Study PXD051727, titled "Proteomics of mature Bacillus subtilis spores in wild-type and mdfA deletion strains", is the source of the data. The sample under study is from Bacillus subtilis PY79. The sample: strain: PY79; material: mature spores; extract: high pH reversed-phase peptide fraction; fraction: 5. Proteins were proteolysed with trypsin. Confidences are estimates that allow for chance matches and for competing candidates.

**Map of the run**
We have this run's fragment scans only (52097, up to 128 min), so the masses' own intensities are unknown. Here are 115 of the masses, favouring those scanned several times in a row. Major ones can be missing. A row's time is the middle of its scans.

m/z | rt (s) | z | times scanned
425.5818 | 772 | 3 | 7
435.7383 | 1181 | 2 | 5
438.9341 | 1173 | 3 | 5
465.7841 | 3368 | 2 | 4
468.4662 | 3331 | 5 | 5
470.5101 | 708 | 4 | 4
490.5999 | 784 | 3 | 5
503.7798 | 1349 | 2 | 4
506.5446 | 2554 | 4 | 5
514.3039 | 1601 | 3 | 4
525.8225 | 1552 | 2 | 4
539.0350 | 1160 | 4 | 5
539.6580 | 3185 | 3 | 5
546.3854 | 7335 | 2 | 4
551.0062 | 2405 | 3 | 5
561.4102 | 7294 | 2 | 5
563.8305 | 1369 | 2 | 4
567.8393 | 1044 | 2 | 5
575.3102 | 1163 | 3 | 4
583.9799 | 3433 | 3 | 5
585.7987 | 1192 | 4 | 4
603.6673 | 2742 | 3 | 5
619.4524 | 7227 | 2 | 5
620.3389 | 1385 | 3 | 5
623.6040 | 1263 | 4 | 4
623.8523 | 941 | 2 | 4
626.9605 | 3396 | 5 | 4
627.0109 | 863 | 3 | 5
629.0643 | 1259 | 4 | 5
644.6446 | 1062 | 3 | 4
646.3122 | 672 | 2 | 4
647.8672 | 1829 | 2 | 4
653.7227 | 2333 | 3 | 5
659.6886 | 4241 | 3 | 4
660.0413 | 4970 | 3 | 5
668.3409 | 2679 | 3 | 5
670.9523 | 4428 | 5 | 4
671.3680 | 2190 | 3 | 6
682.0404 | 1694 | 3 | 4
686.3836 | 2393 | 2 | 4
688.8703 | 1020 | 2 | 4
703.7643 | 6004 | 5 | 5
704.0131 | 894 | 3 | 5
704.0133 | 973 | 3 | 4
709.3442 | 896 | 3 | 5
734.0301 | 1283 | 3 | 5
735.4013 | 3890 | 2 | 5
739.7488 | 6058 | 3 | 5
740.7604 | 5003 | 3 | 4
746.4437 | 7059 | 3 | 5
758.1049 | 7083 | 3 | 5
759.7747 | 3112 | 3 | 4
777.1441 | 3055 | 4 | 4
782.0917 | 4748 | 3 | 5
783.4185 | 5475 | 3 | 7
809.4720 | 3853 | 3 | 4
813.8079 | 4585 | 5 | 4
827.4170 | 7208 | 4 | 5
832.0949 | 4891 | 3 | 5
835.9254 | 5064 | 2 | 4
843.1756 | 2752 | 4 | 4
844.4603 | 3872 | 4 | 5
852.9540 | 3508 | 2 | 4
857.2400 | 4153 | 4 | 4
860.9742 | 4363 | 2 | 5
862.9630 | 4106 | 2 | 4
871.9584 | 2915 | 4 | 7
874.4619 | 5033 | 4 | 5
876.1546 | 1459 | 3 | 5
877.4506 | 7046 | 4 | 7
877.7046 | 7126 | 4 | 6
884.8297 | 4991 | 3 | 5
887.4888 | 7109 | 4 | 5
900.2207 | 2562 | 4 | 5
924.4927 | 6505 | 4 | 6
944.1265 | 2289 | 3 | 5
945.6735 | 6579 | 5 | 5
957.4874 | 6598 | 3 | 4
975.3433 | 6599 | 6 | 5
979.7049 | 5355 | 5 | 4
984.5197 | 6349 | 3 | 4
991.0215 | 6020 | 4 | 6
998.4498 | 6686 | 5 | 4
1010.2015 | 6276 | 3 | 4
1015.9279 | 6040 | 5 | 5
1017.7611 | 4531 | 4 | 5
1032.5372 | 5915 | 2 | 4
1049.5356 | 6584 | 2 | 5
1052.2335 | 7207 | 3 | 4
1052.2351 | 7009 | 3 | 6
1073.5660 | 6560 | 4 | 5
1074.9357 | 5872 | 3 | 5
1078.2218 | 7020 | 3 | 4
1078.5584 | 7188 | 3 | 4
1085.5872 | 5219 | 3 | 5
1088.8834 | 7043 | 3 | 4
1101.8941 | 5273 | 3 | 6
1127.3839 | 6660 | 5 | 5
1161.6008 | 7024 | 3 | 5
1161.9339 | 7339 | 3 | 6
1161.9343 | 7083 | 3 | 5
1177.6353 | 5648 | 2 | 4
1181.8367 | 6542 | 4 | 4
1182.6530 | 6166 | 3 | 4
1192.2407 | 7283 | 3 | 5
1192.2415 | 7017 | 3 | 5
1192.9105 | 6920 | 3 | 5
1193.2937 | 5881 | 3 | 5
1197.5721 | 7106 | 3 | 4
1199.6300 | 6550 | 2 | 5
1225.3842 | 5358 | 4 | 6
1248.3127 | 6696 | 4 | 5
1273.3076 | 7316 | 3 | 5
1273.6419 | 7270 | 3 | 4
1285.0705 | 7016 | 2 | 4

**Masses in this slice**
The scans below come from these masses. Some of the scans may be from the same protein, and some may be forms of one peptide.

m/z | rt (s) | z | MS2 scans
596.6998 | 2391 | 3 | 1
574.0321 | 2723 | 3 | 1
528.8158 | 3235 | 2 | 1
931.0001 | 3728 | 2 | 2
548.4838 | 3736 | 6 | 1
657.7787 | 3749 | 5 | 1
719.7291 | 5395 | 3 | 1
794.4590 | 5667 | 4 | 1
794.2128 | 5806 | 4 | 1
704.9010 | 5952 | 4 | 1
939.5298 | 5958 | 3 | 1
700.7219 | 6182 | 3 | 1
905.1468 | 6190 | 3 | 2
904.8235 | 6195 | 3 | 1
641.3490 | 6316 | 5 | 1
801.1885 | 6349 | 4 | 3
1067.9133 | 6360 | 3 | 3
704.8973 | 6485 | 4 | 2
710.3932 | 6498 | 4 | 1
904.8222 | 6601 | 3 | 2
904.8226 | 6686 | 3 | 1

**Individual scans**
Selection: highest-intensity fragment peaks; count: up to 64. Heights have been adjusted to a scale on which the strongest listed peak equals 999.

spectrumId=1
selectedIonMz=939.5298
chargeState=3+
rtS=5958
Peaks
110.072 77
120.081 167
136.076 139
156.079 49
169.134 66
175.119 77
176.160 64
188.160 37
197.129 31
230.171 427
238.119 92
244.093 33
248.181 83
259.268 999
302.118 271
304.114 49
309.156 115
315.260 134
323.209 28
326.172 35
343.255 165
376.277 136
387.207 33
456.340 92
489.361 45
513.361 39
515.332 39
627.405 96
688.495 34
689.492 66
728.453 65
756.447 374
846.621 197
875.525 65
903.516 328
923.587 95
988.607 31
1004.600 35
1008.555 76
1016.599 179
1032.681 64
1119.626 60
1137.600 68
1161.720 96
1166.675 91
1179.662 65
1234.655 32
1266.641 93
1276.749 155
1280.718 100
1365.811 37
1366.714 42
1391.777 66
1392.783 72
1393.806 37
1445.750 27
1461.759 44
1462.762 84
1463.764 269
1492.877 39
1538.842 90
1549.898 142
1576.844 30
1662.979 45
Rank 1: [TMT6plex]-IIGNEFIYVFDDEADK[TMT6plex]LK[TMT6plex] [0.99]
Annotation: 376.277 (y1 +K[TMT6plex]), 489.361 (y2 +L), 846.621 (y3 +K[TMT6plex]), 1032.681 (y5 +AD), 1161.720 (y6 +E), 1276.749 (y7 +D), 1391.777 (y8 +D), 1538.842 (y9 +F), 343.255 (b1 +[TMT6plex]-I), 456.340 (b2 +I), 513.361 (b3 +G), 627.405 (b4 +N), 756.447 (b5 +E), 903.516 (b6 +F), 1016.599 (b7 +I), 1179.662 (b8 +Y), 315.260 (a1), 728.453 (a5), 875.525 (a6), 988.607 (a7), 120.081 (F immonium), 136.076 (Y immonium), 230.171 (intact tag), 1392.783 (y8 isotope)

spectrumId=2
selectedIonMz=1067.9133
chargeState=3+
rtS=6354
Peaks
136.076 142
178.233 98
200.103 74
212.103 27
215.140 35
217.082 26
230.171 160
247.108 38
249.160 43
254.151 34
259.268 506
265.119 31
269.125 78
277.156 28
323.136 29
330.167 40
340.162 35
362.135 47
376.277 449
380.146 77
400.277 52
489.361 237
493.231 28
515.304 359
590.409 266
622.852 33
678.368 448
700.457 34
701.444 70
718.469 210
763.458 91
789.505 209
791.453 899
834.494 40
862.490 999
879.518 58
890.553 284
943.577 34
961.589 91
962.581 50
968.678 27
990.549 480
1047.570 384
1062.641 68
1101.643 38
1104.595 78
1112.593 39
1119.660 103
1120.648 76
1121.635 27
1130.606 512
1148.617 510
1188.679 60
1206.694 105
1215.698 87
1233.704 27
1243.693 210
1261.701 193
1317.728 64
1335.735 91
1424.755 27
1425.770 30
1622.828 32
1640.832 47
Rank 1: [TMT6plex]-GIDYLAQGTLYTDIIESGTATAQTIK[TMT6plex] [0.99]
Annotation: 376.277 (y1 +K[TMT6plex]), 489.361 (y2 +I), 590.409 (y3 +T), 718.469 (y4 +Q), 789.505 (y5 +A), 890.553 (y6 +T), 961.589 (y7 +A), 1062.641 (y8 +T), 1119.660 (y9 +G), 1206.694 (y10 +S), 1335.735 (y11 +E), 400.277 (b2 +[TMT6plex]-GI), 515.304 (b3 +D), 678.368 (b4 +Y), 791.453 (b5 +L), 862.490 (b6 +A), 990.549 (b7 +Q), 1047.570 (b8 +G), 1148.617 (b9 +T), 1261.701 (b10 +L), 1424.755 (b11 +Y), 1640.832 (b13 +TD), 700.457 (y4-H2O), 701.444 (y4-NH3), 943.577 (y7-H2O), 1101.643 (y9-H2O), 1188.679 (y10-H2O), 1317.728 (y11-H2O), 1130.606 (b9-H2O), 1243.693 (b10-H2O), 1622.828 (b13-H2O), 763.458 (a5), 834.494 (a6), 1233.704 (a10), 200.103 (int(AQ)), 215.140 (int(TL)), 217.082 (int(TD)), 247.108 (int(YT-H2O)), 249.160 (int(YL-CO)), 265.119 (int(YT)), 277.156 (int(YL)), 330.167 (int(TDI)), 362.135 (int(YTD-H2O)), 380.146 (int(YTD)), 493.231 (int(LYTD)), 136.076 (Y immonium), 230.171 (intact tag), 1425.770 (b11 isotope)

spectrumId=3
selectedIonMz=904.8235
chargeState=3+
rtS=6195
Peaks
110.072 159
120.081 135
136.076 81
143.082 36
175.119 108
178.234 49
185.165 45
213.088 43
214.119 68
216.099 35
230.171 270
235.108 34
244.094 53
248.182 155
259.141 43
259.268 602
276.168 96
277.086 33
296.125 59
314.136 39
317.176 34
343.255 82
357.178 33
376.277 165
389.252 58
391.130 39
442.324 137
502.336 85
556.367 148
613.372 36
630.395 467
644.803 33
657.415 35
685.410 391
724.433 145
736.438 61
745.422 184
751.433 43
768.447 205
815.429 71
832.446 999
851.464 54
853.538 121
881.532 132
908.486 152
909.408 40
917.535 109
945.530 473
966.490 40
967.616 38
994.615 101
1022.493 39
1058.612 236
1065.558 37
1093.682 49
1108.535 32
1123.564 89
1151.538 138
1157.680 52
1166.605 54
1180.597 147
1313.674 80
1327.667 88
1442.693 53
Rank 1: [TMT6plex]-LVNEM[Oxidation]ILVLDFGSQYN[Deamidated]QLITR [0.99]
Annotation: 175.119 (y1 +R), 276.168 (y2 +T), 389.252 (y3 +I), 502.336 (y4 +L), 630.395 (y5 +Q), 745.422 (y6 +N[Deamidated]), 908.486 (y7 +Y), 1180.597 (y10 +GSQ), 1327.667 (y11 +F), 1442.693 (y12 +D), 343.255 (b1 +[TMT6plex]-L), 442.324 (b2 +V), 556.367 (b3 +N), 685.410 (b4 +E), 832.446 (b5 +M[Oxidation]), 945.530 (b6 +I), 1058.612 (b7 +L), 1157.680 (b8 +V), 259.141 (y2-NH3), 613.372 (y5-NH3), 768.447 (b5-CH4SO), 881.532 (b6-CH4SO), 994.615 (b7-CH4SO), 1093.682 (b8-CH4SO), 657.415 (a4), 917.535 (a6), 214.119 (int(VN)), 216.099 (int(SQ)), 244.094 (int(NE)), 277.086 (int(EM[Oxidation])), 357.178 (int(N[Deamidated]QL)), 391.130 (int(NEM[Oxidation])), 120.081 (F immonium), 136.076 (Y immonium), 230.171 (intact tag)

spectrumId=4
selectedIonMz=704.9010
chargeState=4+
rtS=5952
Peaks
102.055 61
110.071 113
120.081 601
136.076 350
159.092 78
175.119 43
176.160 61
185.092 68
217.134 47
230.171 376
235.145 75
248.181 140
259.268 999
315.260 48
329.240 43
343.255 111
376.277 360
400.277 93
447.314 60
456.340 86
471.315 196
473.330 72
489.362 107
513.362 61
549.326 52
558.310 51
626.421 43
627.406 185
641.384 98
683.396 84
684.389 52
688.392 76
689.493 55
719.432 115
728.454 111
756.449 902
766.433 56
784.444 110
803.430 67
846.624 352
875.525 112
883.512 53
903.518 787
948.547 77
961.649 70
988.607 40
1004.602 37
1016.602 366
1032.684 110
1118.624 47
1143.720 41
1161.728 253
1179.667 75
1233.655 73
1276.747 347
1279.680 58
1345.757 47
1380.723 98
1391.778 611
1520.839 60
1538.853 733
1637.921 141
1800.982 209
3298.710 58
The same neutral mass as scan 1, at another charge and at about the same time. Shared peaks include scan 1's y1, y2, y3, y5, y6, y7, y8 and y9.
Rank 1: [TMT6plex]-IIGNEFIYVFDDEADK[TMT6plex]LK[TMT6plex] [0.99]
Annotation: 376.277 (y1 +K[TMT6plex]), 489.362 (y2 +L), 846.624 (y3 +K[TMT6plex]), 961.649 (y4 +D), 1032.684 (y5 +A), 1161.728 (y6 +E), 1276.747 (y7 +D), 1391.778 (y8 +D), 1538.853 (y9 +F), 1637.921 (y10 +V), 1800.982 (y11 +Y), 343.255 (b1 +[TMT6plex]-I), 456.340 (b2 +I), 513.362 (b3 +G), 627.406 (b4 +N), 756.449 (b5 +E), 903.518 (b6 +F), 1016.602 (b7 +I), 1179.667 (b8 +Y), 1143.720 (y6-H2O), 1520.839 (y9-H2O), 315.260 (a1), 728.454 (a5), 875.525 (a6), 988.607 (a7), 102.055 (E immonium), 120.081 (F immonium), 136.076 (Y immonium), 230.171 (intact tag)

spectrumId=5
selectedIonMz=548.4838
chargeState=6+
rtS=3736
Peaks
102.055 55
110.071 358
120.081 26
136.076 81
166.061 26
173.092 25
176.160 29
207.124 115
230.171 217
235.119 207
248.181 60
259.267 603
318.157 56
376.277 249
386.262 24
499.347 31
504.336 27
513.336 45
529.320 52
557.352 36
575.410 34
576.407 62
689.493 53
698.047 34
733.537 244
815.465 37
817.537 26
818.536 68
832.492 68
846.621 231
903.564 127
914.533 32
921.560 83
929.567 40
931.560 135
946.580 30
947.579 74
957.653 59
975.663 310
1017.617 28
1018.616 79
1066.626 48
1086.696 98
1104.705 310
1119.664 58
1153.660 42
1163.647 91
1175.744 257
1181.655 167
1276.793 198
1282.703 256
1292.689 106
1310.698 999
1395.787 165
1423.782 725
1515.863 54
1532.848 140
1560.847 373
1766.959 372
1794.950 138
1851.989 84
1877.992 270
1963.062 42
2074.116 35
Rank 1: [TMT6plex]-IREFGVYSELHPHTLTAEEIK[TMT6plex]K[TMT6plex] via the M+1 peak [0.99]
Annotation: 376.277 (y1 +K[TMT6plex]), 733.537 (y2 +K[TMT6plex]), 846.621 (y3 +I), 975.663 (y4 +E), 1104.705 (y5 +E), 1175.744 (y6 +A), 1276.793 (y7 +T), 832.492 (b5), 931.560 (b6 +V), 1181.655 (b8 +YS), 1310.698 (b9 +E), 1423.782 (b10 +L), 1560.847 (b11 +H), 1794.950 (b13 +PH), 957.653 (y4-H2O), 1086.696 (y5-H2O), 815.465 (b5-NH3), 914.533 (b6-NH3), 1163.647 (b8-H2O), 1292.689 (b9-H2O), 1877.992 (b14-H2O), 903.564 (a6), 1153.660 (a8), 1282.703 (a9), 1395.787 (a10), 1532.848 (a11), 1766.959 (a13), 173.092 (int(TA)), 207.124 (int(HP-CO)), 235.119 (int(HP)), 102.055 (E immonium), 110.071 (H immonium), 120.081 (F immonium), 136.076 (Y immonium), 230.171 (intact tag)

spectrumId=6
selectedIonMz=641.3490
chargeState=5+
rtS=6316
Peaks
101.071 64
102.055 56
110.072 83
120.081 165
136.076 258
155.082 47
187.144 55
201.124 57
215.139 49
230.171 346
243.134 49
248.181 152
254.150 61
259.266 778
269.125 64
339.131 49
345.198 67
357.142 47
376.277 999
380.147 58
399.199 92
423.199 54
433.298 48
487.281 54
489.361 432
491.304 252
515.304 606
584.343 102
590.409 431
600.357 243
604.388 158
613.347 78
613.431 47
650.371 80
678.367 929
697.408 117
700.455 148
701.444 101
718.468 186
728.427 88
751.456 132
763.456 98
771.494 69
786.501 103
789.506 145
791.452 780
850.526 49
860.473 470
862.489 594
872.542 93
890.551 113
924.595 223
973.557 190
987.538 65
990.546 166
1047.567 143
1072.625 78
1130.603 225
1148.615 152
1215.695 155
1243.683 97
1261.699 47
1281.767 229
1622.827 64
Rank 1: [TMT6plex]-GIDYLAQGTLYTDIIESGTATAQTIK[TMT6plex] via the M+1 peak [0.99]
Annotation: 376.277 (y1 +K[TMT6plex]), 489.361 (y2 +I), 590.409 (y3 +T), 718.468 (y4 +Q), 789.506 (y5 +A), 890.551 (y6 +T), 515.304 (b3 +[TMT6plex]-GID), 678.367 (b4 +Y), 791.452 (b5 +L), 862.489 (b6 +A), 990.546 (b7 +Q), 1047.567 (b8 +G), 1148.615 (b9 +T), 1261.699 (b10 +L), 700.455 (y4-H2O), 701.444 (y4-NH3), 771.494 (y5-H2O), 872.542 (y6-H2O), 1130.603 (b9-H2O), 1243.683 (b10-H2O), 1622.827 (b13-H2O), 650.371 (a4), 763.456 (a5), 187.144 (int(TL-CO)), 215.139 (int(TL)), 243.134 (int(IE)), 380.147 (int(YTD)), 101.071 (Q immonium), 102.055 (E immonium), 136.076 (Y immonium), 230.171 (intact tag)

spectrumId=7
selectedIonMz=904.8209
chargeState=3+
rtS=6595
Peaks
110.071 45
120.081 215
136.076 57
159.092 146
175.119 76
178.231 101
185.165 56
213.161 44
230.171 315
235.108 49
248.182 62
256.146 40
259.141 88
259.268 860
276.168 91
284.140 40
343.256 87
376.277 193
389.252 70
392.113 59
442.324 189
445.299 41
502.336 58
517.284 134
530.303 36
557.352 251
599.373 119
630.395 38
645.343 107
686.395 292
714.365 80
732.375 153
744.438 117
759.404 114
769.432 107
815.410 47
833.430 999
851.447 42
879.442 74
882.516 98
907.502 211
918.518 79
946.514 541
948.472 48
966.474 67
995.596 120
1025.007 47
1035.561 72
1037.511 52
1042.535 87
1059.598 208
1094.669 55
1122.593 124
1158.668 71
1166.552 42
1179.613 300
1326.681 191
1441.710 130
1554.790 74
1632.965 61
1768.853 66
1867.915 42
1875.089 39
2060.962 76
Same precursor as scan 3, but 7 min later. A modification may sit on another residue here, which would move the fragments between the two sites. Shared peaks include that scan's b1, b2, y1, y2, y3, y4 and y5.
Rank 1: [TMT6plex]-LVN[Deamidated]EM[Oxidation]ILVLDFGSQYNQLITR [0.99]
Annotation: 175.119 (y1 +R), 276.168 (y2 +T), 389.252 (y3 +I), 502.336 (y4 +L), 630.395 (y5 +Q), 744.438 (y6 +N), 907.502 (y7 +Y), 1035.561 (y8 +Q), 1122.593 (y9 +S), 1179.613 (y10 +G), 1326.681 (y11 +F), 1441.710 (y12 +D), 1554.790 (y13 +L), 343.256 (b1 +[TMT6plex]-L), 442.324 (b2 +V), 557.352 (b3 +N[Deamidated]), 686.395 (b4 +E), 833.430 (b5 +M[Oxidation]), 946.514 (b6 +I), 1059.598 (b7 +L), 1158.668 (b8 +V), 259.141 (y2-NH3), 769.432 (b5-CH4SO), 882.516 (b6-CH4SO), 995.596 (b7-CH4SO), 1094.669 (b8-CH4SO), 918.518 (a6), 185.165 (int(LV-CO)), 213.161 (int(LV)), 392.113 (int(N[Deamidated]EM[Oxidation])), 120.081 (F immonium), 136.076 (Y immonium), 230.171 (intact tag)

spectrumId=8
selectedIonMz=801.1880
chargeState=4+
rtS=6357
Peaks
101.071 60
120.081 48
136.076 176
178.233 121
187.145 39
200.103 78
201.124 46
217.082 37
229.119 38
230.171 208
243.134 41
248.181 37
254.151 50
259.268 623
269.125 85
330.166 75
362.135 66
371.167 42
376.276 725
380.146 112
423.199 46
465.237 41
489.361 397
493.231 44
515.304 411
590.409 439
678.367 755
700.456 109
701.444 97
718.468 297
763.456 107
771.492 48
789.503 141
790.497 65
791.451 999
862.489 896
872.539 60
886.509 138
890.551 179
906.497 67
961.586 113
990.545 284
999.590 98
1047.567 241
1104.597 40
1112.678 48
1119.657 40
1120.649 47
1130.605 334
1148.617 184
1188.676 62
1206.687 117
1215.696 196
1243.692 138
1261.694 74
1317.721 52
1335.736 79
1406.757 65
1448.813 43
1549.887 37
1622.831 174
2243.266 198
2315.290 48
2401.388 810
The same neutral mass as scan 2, in a different charge state and at about the same time. The peaks in common include scan 2's y3, y4, y5, y6, y7, y9, y10 and y11.
Rank 1: [TMT6plex]-GIDYLAQGTLYTDIIESGTATAQTIK[TMT6plex] [0.99]
Annotation: 376.276 (y1 +K[TMT6plex]), 489.361 (y2 +I), 590.409 (y3 +T), 718.468 (y4 +Q), 789.503 (y5 +A), 890.551 (y6 +T), 961.586 (y7 +A), 1119.657 (y9 +GT), 1206.687 (y10 +S), 1335.736 (y11 +E), 1448.813 (y12 +I), 515.304 (b3 +[TMT6plex]-GID), 678.367 (b4 +Y), 791.451 (b5 +L), 862.489 (b6 +A), 990.545 (b7 +Q), 1047.567 (b8 +G), 1148.617 (b9 +T), 1261.694 (b10 +L), 700.456 (y4-H2O), 701.444 (y4-NH3), 771.492 (y5-H2O), 872.539 (y6-H2O), 1188.676 (y10-H2O), 1317.721 (y11-H2O), 1130.605 (b9-H2O), 1243.692 (b10-H2O), 1406.757 (b11-H2O), 1622.831 (b13-H2O), 763.456 (a5), 200.103 (int(AQ)), 201.124 (int(ID-CO)), 217.082 (int(TD)), 229.119 (int(ID)), 243.134 (int(IE)), 330.166 (int(TDI)), 362.135 (int(YTD-H2O)), 380.146 (int(YTD)), 493.231 (int(LYTD)), 101.071 (Q immonium), 136.076 (Y immonium), 230.171 (intact tag)

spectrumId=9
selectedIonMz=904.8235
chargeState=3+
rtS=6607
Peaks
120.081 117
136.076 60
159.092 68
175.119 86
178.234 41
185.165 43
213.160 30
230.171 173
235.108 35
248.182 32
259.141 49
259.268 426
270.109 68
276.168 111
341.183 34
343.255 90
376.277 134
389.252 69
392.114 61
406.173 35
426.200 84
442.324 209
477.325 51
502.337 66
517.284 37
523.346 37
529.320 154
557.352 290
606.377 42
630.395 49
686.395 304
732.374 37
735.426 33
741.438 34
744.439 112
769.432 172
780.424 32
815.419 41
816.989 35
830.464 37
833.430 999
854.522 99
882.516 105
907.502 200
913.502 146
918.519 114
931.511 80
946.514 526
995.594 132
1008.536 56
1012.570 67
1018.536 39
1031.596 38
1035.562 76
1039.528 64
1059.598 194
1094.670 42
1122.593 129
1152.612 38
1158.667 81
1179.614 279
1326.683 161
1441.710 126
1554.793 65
The same precursor as scan 3, but 7 min later. A modification may sit on another residue here, which would move the fragments between the two sites. The peaks in common include scan 3's b1, b2, y1, y2, y3, y4 and y5.
Rank 1: [TMT6plex]-LVN[Deamidated]EM[Oxidation]ILVLDFGSQYNQLITR [0.99]
Annotation: 175.119 (y1 +R), 276.168 (y2 +T), 389.252 (y3 +I), 502.337 (y4 +L), 630.395 (y5 +Q), 744.439 (y6 +N), 907.502 (y7 +Y), 1035.562 (y8 +Q), 1122.593 (y9 +S), 1179.614 (y10 +G), 1326.683 (y11 +F), 1441.710 (y12 +D), 1554.793 (y13 +L), 343.255 (b1 +[TMT6plex]-L), 442.324 (b2 +V), 557.352 (b3 +N[Deamidated]), 686.395 (b4 +E), 833.430 (b5 +M[Oxidation]), 946.514 (b6 +I), 1059.598 (b7 +L), 1158.667 (b8 +V), 259.141 (y2-NH3), 1018.536 (y8-NH3), 931.511 (y16-H2O^2), 769.432 (b5-CH4SO), 815.419 (b5-H2O), 882.516 (b6-CH4SO), 995.594 (b7-CH4SO), 1094.670 (b8-CH4SO), 918.519 (a6), 185.165 (int(LV-CO)), 213.160 (int(LV)), 392.114 (int(N[Deamidated]EM[Oxidation])), 406.173 (int(QYN)), 120.081 (F immonium), 136.076 (Y immonium), 230.171 (intact tag)

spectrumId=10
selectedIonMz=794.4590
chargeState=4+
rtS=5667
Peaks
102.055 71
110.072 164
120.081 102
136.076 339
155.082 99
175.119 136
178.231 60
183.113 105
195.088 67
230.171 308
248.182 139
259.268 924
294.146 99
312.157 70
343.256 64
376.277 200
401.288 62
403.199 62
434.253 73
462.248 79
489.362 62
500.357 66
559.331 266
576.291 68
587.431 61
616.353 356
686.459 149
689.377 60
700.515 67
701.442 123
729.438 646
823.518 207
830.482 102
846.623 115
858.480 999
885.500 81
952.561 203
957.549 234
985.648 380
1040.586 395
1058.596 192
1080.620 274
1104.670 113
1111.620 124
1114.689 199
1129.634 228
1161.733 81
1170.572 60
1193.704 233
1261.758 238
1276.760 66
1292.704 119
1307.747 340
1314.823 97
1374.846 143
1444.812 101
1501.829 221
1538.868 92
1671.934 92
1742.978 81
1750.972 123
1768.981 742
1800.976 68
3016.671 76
Compared with scan 4, this peptide measures about 358.23 Da heavier. Shared peaks include scan 4's y1, y2, y3, y6, y7, y9 and y11. Shifted by that mass: that scan's b4 to 985.648 (b5 here), b5 to 1114.689 (b6 here), b6 to 1261.758 (b7 here), b7 to 1374.846 (b8 here).
Rank 1: [TMT6plex]-K[TMT6plex]IIGN[Deamidated]EFIYVFDDEADK[TMT6plex]LK[TMT6plex] [0.98]
Annotation: 376.277 (y1 +K[TMT6plex]), 489.362 (y2 +L), 846.623 (y3 +K[TMT6plex]), 1161.733 (y6 +EAD), 1276.760 (y7 +D), 1538.868 (y9 +FD), 1800.976 (y11 +YV), 957.549 (y12^2 +I), 587.431 (b1 +[TMT6plex]-K[TMT6plex]), 700.515 (b2 +I), 985.648 (b5 +IGN[Deamidated]), 1114.689 (b6 +E), 1261.758 (b7 +F), 1374.846 (b8 +I), 102.055 (E immonium), 120.081 (F immonium), 136.076 (Y immonium), 230.171 (intact tag)

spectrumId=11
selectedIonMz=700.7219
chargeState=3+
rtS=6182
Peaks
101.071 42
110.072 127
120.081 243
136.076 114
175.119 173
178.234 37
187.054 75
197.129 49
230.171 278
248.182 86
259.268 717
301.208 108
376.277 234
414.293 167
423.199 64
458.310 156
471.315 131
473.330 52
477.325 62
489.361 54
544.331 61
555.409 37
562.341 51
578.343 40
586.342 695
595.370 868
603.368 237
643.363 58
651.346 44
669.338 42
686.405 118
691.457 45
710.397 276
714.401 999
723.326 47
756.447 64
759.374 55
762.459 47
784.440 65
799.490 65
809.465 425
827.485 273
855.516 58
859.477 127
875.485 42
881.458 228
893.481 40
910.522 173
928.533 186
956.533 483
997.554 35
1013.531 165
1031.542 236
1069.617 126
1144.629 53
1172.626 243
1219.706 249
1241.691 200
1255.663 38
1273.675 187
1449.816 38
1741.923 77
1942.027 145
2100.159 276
Rank 1: [TMT6plex]-AIGDQLTCIFVDHGLLR [0.99]
Annotation: 175.119 (y1 +R), 458.310 (y4 +GLL), 595.370 (y5 +H), 710.397 (y6 +D), 809.465 (y7 +V), 956.533 (y8 +F), 1069.617 (y9 +I), 1172.626 (y10 +C), 1273.675 (y11 +T), 301.208 (b1 +[TMT6plex]-A), 414.293 (b2 +I), 471.315 (b3 +G), 586.342 (b4 +D), 714.401 (b5 +Q), 827.485 (b6 +L), 928.533 (b7 +T), 1031.542 (b8 +C), 1144.629 (b9 +I), 578.343 (y5-NH3), 1255.663 (y11-H2O), 910.522 (b7-H2O), 1013.531 (b8-H2O), 686.405 (a5), 799.490 (a6), 2100.159 (parent), 423.199 (int(DHGL)), 101.071 (Q immonium), 110.072 (H immonium), 120.081 (F immonium), 230.171 (intact tag)

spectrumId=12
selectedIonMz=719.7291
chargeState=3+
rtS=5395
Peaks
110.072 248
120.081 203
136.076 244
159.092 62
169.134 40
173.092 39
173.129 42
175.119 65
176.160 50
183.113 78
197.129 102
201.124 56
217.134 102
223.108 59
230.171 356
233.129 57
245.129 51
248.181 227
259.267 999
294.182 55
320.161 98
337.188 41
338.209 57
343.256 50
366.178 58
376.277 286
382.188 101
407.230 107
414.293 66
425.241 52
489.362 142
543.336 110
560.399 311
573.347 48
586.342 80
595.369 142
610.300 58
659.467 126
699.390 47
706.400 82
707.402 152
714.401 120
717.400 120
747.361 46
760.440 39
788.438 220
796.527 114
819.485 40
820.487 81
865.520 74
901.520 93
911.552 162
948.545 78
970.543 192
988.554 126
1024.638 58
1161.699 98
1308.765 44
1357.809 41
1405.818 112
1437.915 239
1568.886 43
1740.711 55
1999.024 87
Relative to scan 11, this peptide measures about 57.02 Da heavier. Shared peaks include scan 11's b2, b4, b5, y1 and y5.
Rank 1: [TMT6plex]-AIGDQLTC[Carbamidomethyl]IFVDHGLLR [0.90]
Annotation: 175.119 (y1 +R), 595.369 (y5), 414.293 (b2 +[TMT6plex]-AI), 586.342 (b4 +GD), 714.401 (b5 +Q), 110.072 (H immonium), 120.081 (F immonium), 230.171 (intact tag)

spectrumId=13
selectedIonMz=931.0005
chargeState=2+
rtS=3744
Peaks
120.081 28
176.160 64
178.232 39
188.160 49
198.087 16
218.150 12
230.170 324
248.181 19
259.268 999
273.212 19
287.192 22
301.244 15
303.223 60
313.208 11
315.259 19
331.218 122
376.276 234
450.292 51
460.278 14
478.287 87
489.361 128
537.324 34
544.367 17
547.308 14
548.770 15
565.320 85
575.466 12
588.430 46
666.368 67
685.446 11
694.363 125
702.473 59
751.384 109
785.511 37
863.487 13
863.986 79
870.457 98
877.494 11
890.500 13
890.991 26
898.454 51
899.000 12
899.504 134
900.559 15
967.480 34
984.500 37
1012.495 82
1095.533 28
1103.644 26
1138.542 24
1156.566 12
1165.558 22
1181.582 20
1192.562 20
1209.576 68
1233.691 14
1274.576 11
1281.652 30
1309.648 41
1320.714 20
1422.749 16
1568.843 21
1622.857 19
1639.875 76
Rank 1: [TMT6plex]-TFSEGFNM[Oxidation]NVIK[TMT6plex] [0.99]
Annotation: 376.276 (y1 +K[TMT6plex]), 489.361 (y2 +I), 588.430 (y3 +V), 702.473 (y4 +N), 331.218 (b1 +[TMT6plex]-T), 478.287 (b2 +F), 565.320 (b3 +S), 694.363 (b4 +E), 751.384 (b5 +G), 898.454 (b6 +F), 1012.495 (b7 +N), 685.446 (y4-NH3), 785.511 (y5-CH4SO), 1103.644 (y8-CH4SO), 460.278 (b2-H2O), 547.308 (b3-H2O), 1095.533 (b8-CH4SO), 1209.576 (b9-CH4SO), 303.223 (a1), 450.292 (a2), 537.324 (a3), 666.368 (a4), 870.457 (a6), 984.500 (a7), 899.000 (parent-CH4SO^2), 120.081 (F immonium), 230.170 (intact tag)

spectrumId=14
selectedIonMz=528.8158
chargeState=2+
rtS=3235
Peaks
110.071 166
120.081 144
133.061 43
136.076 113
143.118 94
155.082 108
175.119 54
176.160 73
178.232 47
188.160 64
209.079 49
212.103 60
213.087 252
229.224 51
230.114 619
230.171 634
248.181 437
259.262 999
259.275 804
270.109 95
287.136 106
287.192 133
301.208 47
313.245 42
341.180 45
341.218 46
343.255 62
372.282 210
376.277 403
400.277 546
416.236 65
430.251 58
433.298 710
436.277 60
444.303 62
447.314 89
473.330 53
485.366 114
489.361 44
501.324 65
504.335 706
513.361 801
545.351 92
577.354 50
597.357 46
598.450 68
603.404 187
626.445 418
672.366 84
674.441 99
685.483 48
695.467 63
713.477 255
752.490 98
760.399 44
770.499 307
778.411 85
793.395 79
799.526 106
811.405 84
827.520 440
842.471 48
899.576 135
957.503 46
Rank 1: [TMT6plex]-GIILSGGPN [0.99]
Annotation: 133.061 (y1 +N), 230.114 (y2 +P), 287.136 (y3 +G), 287.192 (b1 +[TMT6plex]-G), 400.277 (b2 +I), 513.361 (b3 +I), 626.445 (b4 +L), 713.477 (b5 +S), 770.499 (b6 +G), 827.520 (b7 +G), 212.103 (y2-H2O), 213.087 (y2-NH3), 270.109 (y3-NH3), 695.467 (b5-H2O), 752.490 (b6-H2O), 372.282 (a2), 485.366 (a3), 598.450 (a4), 685.483 (a5), 799.526 (a7), 230.171 (intact tag)

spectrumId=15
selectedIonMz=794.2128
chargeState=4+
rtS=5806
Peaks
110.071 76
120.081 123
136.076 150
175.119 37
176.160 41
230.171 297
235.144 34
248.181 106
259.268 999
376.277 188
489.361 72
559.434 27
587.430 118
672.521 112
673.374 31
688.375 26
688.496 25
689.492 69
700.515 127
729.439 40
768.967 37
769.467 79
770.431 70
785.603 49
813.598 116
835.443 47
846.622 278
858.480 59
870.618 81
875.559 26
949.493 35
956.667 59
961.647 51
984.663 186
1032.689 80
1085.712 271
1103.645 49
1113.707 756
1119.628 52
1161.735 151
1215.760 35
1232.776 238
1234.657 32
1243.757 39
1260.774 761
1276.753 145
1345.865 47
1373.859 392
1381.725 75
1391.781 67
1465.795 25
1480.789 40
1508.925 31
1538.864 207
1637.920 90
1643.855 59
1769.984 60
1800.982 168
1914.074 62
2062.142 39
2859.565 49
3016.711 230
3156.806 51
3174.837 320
Compared with scan 10, the neutral mass is about 0.98 Da lighter. The peaks in common include scan 10's b2, y1, y2, y3, y6, y7, y9 and y11. Shifted by that mass: scan 10's b5 to 984.663, b6 to 1113.707, b7 to 1260.774, b8 to 1373.859.
Rank 1: [TMT6plex]-K[TMT6plex]IIGNEFIYVFDDEADK[TMT6plex]LK[TMT6plex] [0.99]
Annotation: 376.277 (y1 +K[TMT6plex]), 489.361 (y2 +L), 846.622 (y3 +K[TMT6plex]), 961.647 (y4 +D), 1032.689 (y5 +A), 1161.735 (y6 +E), 1276.753 (y7 +D), 1391.781 (y8 +D), 1538.864 (y9 +F), 1637.920 (y10 +V), 1800.982 (y11 +Y), 1914.074 (y12 +I), 587.430 (b1 +[TMT6plex]-K[TMT6plex]), 700.515 (b2 +I), 813.598 (b3 +I), 870.618 (b4 +G), 984.663 (b5 +N), 1113.707 (b6 +E), 1260.774 (b7 +F), 1373.859 (b8 +I), 768.967 (b9^2 +Y), 1243.757 (b7-NH3), 559.434 (a1), 672.521 (a2), 785.603 (a3), 956.667 (a5), 1085.712 (a6), 1232.776 (a7), 1345.865 (a8), 673.374 (int(EADK[TMT6plex])), 120.081 (F immonium), 136.076 (Y immonium), 230.171 (intact tag)

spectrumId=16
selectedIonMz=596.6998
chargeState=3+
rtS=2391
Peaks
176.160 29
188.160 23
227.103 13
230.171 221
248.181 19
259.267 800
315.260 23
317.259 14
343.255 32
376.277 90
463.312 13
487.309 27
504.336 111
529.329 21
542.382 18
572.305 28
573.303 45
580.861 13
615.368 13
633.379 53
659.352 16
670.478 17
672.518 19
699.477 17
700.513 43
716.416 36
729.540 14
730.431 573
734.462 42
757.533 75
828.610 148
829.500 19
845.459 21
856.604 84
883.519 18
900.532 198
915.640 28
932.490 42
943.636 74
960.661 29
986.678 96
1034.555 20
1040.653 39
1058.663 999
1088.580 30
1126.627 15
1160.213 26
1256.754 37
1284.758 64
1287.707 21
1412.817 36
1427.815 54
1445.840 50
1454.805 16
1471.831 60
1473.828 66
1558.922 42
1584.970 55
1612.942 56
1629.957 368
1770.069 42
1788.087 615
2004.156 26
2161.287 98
Rank 1: [TMT6plex]-LK[TMT6plex]GVSDPEQK[TMT6plex] [0.99]
Annotation: 376.277 (y1 +K[TMT6plex]), 504.336 (y2 +Q), 633.379 (y3 +E), 730.431 (y4 +P), 845.459 (y5 +D), 932.490 (y6 +S), 1088.580 (y8 +GV), 1445.840 (y9 +K[TMT6plex]), 343.255 (b1 +[TMT6plex]-L), 700.513 (b2 +K[TMT6plex]), 757.533 (b3 +G), 856.604 (b4 +V), 943.636 (b5 +S), 1058.663 (b6 +D), 1284.758 (b8 +PE), 1412.817 (b9 +Q), 487.309 (y2-NH3), 615.368 (y3-H2O), 463.312 (b5-H2O^2), 1040.653 (b6-H2O), 315.260 (a1), 672.518 (a2), 729.540 (a3), 828.610 (a4), 915.640 (a5), 1788.087 (parent), 227.103 (int(PE)), 230.171 (intact tag)

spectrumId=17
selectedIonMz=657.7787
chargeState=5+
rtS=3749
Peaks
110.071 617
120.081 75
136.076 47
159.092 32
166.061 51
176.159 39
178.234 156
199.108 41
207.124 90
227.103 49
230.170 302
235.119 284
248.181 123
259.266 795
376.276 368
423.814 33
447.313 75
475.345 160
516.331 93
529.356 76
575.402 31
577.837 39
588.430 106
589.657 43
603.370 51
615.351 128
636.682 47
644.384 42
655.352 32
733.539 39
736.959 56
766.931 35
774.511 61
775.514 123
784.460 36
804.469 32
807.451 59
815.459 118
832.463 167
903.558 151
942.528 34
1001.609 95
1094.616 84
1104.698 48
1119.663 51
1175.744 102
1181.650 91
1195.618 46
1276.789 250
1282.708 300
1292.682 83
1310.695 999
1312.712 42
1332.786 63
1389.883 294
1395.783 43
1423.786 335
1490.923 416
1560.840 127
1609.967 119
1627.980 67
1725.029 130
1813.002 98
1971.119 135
Rank 1: [TMT6plex]-IREFGVYSELHPHTLTAEEIK[TMT6plex]K[TMT6plex] [0.99]
Annotation: 376.276 (y1 +K[TMT6plex]), 733.539 (y2 +K[TMT6plex]), 423.814 (y3^2 +I), 1104.698 (y5 +EE), 1175.744 (y6 +A), 1276.789 (y7 +T), 1389.883 (y8 +L), 1490.923 (y9 +T), 1627.980 (y10 +H), 1725.029 (y11 +P), 1094.616 (b7), 1181.650 (b8 +S), 1310.695 (b9 +E), 1423.786 (b10 +L), 1560.840 (b11 +H), 736.959 (y9-H2O^2), 1609.967 (y10-H2O), 815.459 (b5-NH3), 1292.682 (b9-H2O), 1282.708 (a9), 1395.783 (a10), 207.124 (int(HP-CO)), 235.119 (int(HP)), 110.071 (H immonium), 120.081 (F immonium), 136.076 (Y immonium), 230.170 (intact tag)

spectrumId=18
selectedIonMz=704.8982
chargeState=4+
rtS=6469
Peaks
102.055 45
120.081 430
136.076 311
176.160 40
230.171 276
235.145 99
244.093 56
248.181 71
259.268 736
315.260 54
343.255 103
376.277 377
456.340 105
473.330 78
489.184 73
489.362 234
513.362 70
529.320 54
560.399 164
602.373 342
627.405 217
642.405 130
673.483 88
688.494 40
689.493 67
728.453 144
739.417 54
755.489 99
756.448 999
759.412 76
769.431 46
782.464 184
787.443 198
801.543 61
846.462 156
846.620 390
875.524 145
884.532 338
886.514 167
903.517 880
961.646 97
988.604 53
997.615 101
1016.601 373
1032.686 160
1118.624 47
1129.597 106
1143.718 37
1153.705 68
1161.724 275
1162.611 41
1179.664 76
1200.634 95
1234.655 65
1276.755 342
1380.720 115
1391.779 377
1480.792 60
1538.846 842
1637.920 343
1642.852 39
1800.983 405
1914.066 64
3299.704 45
The same neutral mass as scan 1, at another charge, but 9 min later. Shared peaks include scan 1's y1, y2, y3, y5, y6, y7, y8 and y9.
Rank 1: [TMT6plex]-IIGNEFIYVFDDEADK[TMT6plex]LK[TMT6plex] [0.99]
Annotation: 376.277 (y1 +K[TMT6plex]), 489.362 (y2 +L), 846.620 (y3 +K[TMT6plex]), 961.646 (y4 +D), 1032.686 (y5 +A), 1161.724 (y6 +E), 1276.755 (y7 +D), 1391.779 (y8 +D), 1538.846 (y9 +F), 1637.920 (y10 +V), 1800.983 (y11 +Y), 1914.066 (y12 +I), 343.255 (b1 +[TMT6plex]-I), 456.340 (b2 +I), 513.362 (b3 +G), 627.405 (b4 +N), 756.448 (b5 +E), 903.517 (b6 +F), 1016.601 (b7 +I), 1179.664 (b8 +Y), 1143.718 (y6-H2O), 739.417 (b5-NH3), 315.260 (a1), 728.453 (a5), 875.524 (a6), 988.604 (a7), 244.093 (int(NE)), 102.055 (E immonium), 120.081 (F immonium), 136.076 (Y immonium), 230.171 (intact tag)

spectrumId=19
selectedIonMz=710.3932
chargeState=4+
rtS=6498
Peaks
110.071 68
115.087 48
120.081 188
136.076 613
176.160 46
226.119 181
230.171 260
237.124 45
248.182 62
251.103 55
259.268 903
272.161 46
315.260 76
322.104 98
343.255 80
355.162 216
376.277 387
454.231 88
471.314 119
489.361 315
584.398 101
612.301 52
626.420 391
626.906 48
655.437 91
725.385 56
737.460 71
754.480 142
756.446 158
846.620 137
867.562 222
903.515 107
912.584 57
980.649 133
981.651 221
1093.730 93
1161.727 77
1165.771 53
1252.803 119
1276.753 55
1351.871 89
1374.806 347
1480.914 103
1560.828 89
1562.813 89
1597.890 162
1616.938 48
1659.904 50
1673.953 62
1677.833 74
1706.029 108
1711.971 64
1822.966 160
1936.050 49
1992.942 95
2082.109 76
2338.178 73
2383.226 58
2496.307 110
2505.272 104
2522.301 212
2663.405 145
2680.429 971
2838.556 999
Relative to scan 4, the neutral mass is about 21.97 Da heavier. Recurring here: scan 4's b1, b5, b6, y1, y2, y3, y6 and y7. Moved by the same mass: that scan's y9 to 1560.828, y10 to 1659.904, y11 to 1822.966.
Rank 1: [TMT6plex]-IIGNEFIYVFDDEADK[TMT6plex]LK[TMT6plex] with a sodium ion in place of a proton (+21.982 Da); the site is not settled [0.90]
Annotation: 376.277 (y1 +K[TMT6plex]), 489.361 (y2 +L), 846.620 (y3 +K[TMT6plex]), 1161.727 (y6 +EAD), 1276.753 (y7 +D), 1560.828 (y9 +FD[Cation:Na]), 1659.904 (y10 +V), 1822.966 (y11 +Y), 1936.050 (y12 +I), 2383.226 (y16), 2496.307 (y17 +I), 343.255 (b1 +[TMT6plex]-I), 756.446 (b5), 903.515 (b6 +F), 1562.813 (b11), 1677.833 (b12 +D), 1992.942 (b15 +EAD), 315.260 (a1), 2838.556 (parent), 120.081 (F immonium), 136.076 (Y immonium), 230.171 (intact tag)

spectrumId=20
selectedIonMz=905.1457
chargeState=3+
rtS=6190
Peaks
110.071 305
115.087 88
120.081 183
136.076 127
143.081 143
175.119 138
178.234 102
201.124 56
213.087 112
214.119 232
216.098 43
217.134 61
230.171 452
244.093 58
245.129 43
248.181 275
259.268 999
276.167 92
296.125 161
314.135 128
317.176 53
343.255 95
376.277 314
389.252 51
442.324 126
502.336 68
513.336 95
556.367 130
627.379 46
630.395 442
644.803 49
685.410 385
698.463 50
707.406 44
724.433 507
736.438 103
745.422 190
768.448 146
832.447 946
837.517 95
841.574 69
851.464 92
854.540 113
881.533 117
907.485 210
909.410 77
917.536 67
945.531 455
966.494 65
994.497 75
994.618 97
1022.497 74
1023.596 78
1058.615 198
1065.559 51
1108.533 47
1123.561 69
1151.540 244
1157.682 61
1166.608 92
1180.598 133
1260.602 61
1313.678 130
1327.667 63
Rank 1: [TMT6plex]-LVNEM[Oxidation]ILVLDFGSQYN[Deamidated]QLITR via the M+1 peak [0.80]
Annotation: 175.119 (y1 +R), 276.167 (y2 +T), 389.252 (y3 +I), 502.336 (y4 +L), 630.395 (y5 +Q), 745.422 (y6 +N[Deamidated]), 1180.598 (y10), 1327.667 (y11 +F), 343.255 (b1 +[TMT6plex]-L), 442.324 (b2 +V), 556.367 (b3 +N), 685.410 (b4 +E), 832.447 (b5 +M[Oxidation]), 945.531 (b6 +I), 1058.615 (b7 +L), 1157.682 (b8 +V), 768.448 (b5-CH4SO), 881.533 (b6-CH4SO), 994.618 (b7-CH4SO), 917.536 (a6), 120.081 (F immonium), 136.076 (Y immonium), 230.171 (intact tag)

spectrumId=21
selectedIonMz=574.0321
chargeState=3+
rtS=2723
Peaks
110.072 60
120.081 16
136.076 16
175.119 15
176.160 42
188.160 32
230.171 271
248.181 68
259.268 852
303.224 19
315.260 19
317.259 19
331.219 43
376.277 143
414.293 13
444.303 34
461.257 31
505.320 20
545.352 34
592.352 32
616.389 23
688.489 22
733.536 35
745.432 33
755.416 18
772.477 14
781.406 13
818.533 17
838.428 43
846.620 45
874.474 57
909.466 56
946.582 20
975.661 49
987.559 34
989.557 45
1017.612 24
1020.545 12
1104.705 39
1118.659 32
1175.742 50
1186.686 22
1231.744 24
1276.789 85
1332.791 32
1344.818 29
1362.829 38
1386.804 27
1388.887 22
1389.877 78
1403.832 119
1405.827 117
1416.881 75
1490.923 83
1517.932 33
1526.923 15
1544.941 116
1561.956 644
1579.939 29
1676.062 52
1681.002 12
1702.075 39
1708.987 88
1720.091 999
Compared with scan 17, this peptide measures about 1564.78 Da lighter. Recurring here: scan 17's y1, y2, y5, y6, y7 and y8.
Rank 1: [TMT6plex]-TLTAEEIK[TMT6plex]K[TMT6plex] [0.99]
Annotation: 376.277 (y1 +K[TMT6plex]), 733.536 (y2 +K[TMT6plex]), 846.620 (y3 +I), 975.661 (y4 +E), 1104.705 (y5 +E), 1175.742 (y6 +A), 1276.789 (y7 +T), 1389.877 (y8 +L), 331.219 (b1 +[TMT6plex]-T), 444.303 (b2 +L), 545.352 (b3 +T), 616.389 (b4 +A), 745.432 (b5 +E), 874.474 (b6 +E), 987.559 (b7 +I), 1344.818 (b8 +K[TMT6plex]), 303.224 (a1), 1720.091 (parent), 230.171 (intact tag)

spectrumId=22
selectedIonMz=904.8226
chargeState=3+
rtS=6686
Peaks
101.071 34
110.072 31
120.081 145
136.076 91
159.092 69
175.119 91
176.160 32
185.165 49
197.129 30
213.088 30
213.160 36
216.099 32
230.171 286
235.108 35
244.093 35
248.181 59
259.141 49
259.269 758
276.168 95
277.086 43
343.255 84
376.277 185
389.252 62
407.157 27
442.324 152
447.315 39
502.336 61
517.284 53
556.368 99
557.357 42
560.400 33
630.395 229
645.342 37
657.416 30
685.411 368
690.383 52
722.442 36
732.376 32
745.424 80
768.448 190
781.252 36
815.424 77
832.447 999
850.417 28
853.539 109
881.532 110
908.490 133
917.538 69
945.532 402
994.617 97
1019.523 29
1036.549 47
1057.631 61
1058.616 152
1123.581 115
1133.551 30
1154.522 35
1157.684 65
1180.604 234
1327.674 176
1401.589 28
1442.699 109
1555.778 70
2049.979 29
Same precursor as scan 3, but 8 min later. The peaks in common include that scan's y3, y4, y5, y6, y7, y10, y11 and y12.
Rank 1: [TMT6plex]-LVNEM[Oxidation]ILVLDFGSQYN[Deamidated]QLITR [0.98]
Annotation: 175.119 (y1 +R), 276.168 (y2 +T), 389.252 (y3 +I), 502.336 (y4 +L), 630.395 (y5 +Q), 745.424 (y6 +N[Deamidated]), 908.490 (y7 +Y), 1036.549 (y8 +Q), 1123.581 (y9 +S), 1180.604 (y10 +G), 1327.674 (y11 +F), 1442.699 (y12 +D), 1555.778 (y13 +L), 343.255 (b1 +[TMT6plex]-L), 442.324 (b2 +V), 556.368 (b3 +N), 685.411 (b4 +E), 832.447 (b5 +M[Oxidation]), 945.532 (b6 +I), 1058.616 (b7 +L), 1157.684 (b8 +V), 259.141 (y2-NH3), 1019.523 (y8-NH3), 768.448 (b5-CH4SO), 815.424 (b5-NH3), 881.532 (b6-CH4SO), 994.617 (b7-CH4SO), 657.416 (a4), 917.538 (a6), 185.165 (int(LV-CO)), 213.160 (int(LV)), 216.099 (int(SQ)), 244.093 (int(NE)), 277.086 (int(EM[Oxidation])), 407.157 (int(QYN[Deamidated])), 101.071 (Q immonium), 120.081 (F immonium), 136.076 (Y immonium), 230.171 (intact tag)

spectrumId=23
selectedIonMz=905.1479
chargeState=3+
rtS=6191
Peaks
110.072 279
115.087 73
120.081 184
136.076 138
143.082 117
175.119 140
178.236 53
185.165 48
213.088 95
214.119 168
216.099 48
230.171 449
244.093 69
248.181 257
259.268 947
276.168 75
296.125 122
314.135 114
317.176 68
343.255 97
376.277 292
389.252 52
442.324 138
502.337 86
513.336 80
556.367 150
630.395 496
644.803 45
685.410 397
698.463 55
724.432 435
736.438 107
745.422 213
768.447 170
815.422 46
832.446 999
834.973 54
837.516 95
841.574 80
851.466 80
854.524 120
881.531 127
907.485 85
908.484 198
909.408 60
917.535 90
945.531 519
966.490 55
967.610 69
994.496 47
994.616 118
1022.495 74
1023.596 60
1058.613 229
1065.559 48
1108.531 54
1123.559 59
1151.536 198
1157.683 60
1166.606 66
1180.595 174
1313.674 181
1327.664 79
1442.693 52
Rank 1: [TMT6plex]-LVNEM[Oxidation]ILVLDFGSQYN[Deamidated]QLITR via the M+1 peak [0.75]
Annotation: 175.119 (y1 +R), 276.168 (y2 +T), 389.252 (y3 +I), 502.337 (y4 +L), 630.395 (y5 +Q), 745.422 (y6 +N[Deamidated]), 908.484 (y7 +Y), 1180.595 (y10 +GSQ), 1327.664 (y11 +F), 1442.693 (y12 +D), 343.255 (b1 +[TMT6plex]-L), 442.324 (b2 +V), 556.367 (b3 +N), 685.410 (b4 +E), 832.446 (b5 +M[Oxidation]), 945.531 (b6 +I), 1058.613 (b7 +L), 1157.683 (b8 +V), 768.447 (b5-CH4SO), 815.422 (b5-NH3), 881.531 (b6-CH4SO), 994.616 (b7-CH4SO), 917.535 (a6), 214.119 (int(VN)), 216.099 (int(SQ)), 244.093 (int(NE)), 120.081 (F immonium), 136.076 (Y immonium), 230.171 (intact tag)

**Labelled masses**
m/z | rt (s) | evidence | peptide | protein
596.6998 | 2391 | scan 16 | [TMT6plex]-LK[TMT6plex]GVSDPEQK[TMT6plex] | guaA
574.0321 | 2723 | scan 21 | [TMT6plex]-TLTAEEIK[TMT6plex]K[TMT6plex] | guaA
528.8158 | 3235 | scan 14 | [TMT6plex]-GIILSGGPN | guaA
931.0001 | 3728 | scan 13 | [TMT6plex]-TFSEGFNM[Oxidation]NVIK[TMT6plex] | guaA
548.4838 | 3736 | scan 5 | [TMT6plex]-IREFGVYSELHPHTLTAEEIK[TMT6plex]K[TMT6plex] via the M+1 peak | guaA
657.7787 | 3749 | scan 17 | [TMT6plex]-IREFGVYSELHPHTLTAEEIK[TMT6plex]K[TMT6plex] | guaA
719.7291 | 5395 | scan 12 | [TMT6plex]-AIGDQLTC[Carbamidomethyl]IFVDHGLLR | guaA
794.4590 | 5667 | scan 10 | [TMT6plex]-K[TMT6plex]IIGN[Deamidated]EFIYVFDDEADK[TMT6plex]LK[TMT6plex] | guaA
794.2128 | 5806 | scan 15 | [TMT6plex]-K[TMT6plex]IIGNEFIYVFDDEADK[TMT6plex]LK[TMT6plex] | guaA
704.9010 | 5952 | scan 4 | [TMT6plex]-IIGNEFIYVFDDEADK[TMT6plex]LK[TMT6plex] | guaA
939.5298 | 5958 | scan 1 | [TMT6plex]-IIGNEFIYVFDDEADK[TMT6plex]LK[TMT6plex] | guaA
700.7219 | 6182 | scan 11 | [TMT6plex]-AIGDQLTCIFVDHGLLR | guaA
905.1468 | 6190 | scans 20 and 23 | [TMT6plex]-LVNEM[Oxidation]ILVLDFGSQYN[Deamidated]QLITR via the M+1 peak (uncertain) | guaA, if the peptide is right
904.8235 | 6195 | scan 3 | [TMT6plex]-LVNEM[Oxidation]ILVLDFGSQYN[Deamidated]QLITR | guaA
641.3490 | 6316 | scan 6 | [TMT6plex]-GIDYLAQGTLYTDIIESGTATAQTIK[TMT6plex] via the M+1 peak | guaA
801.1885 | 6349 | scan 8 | [TMT6plex]-GIDYLAQGTLYTDIIESGTATAQTIK[TMT6plex] | guaA
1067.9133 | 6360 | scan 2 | [TMT6plex]-GIDYLAQGTLYTDIIESGTATAQTIK[TMT6plex] | guaA
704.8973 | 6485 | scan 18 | [TMT6plex]-IIGNEFIYVFDDEADK[TMT6plex]LK[TMT6plex] | guaA
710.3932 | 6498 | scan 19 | [TMT6plex]-IIGNEFIYVFDDEADK[TMT6plex]LK[TMT6plex], carrying a sodium ion in place of a proton (+21.982 Da) at an undetermined site | guaA
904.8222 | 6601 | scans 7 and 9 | [TMT6plex]-LVN[Deamidated]EM[Oxidation]ILVLDFGSQYNQLITR | guaA
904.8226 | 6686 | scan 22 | [TMT6plex]-LVNEM[Oxidation]ILVLDFGSQYN[Deamidated]QLITR | guaA

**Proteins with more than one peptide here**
- Scans 1, 2, 3, 4, 5, 6, 7, 8, 9, 10, 11, 12, 13, 14, 15, 16, 17, 18, 19, 21 and 22: 10 peptides of GMP synthase [glutamine-hydrolyzing] (guaA, P29727). These scans cover residues 4-24, 26-47, 52-60, 241-257, 267-278, 289-298 and 300-344 of its 513 residues. Scans 20 and 23 may belong here too.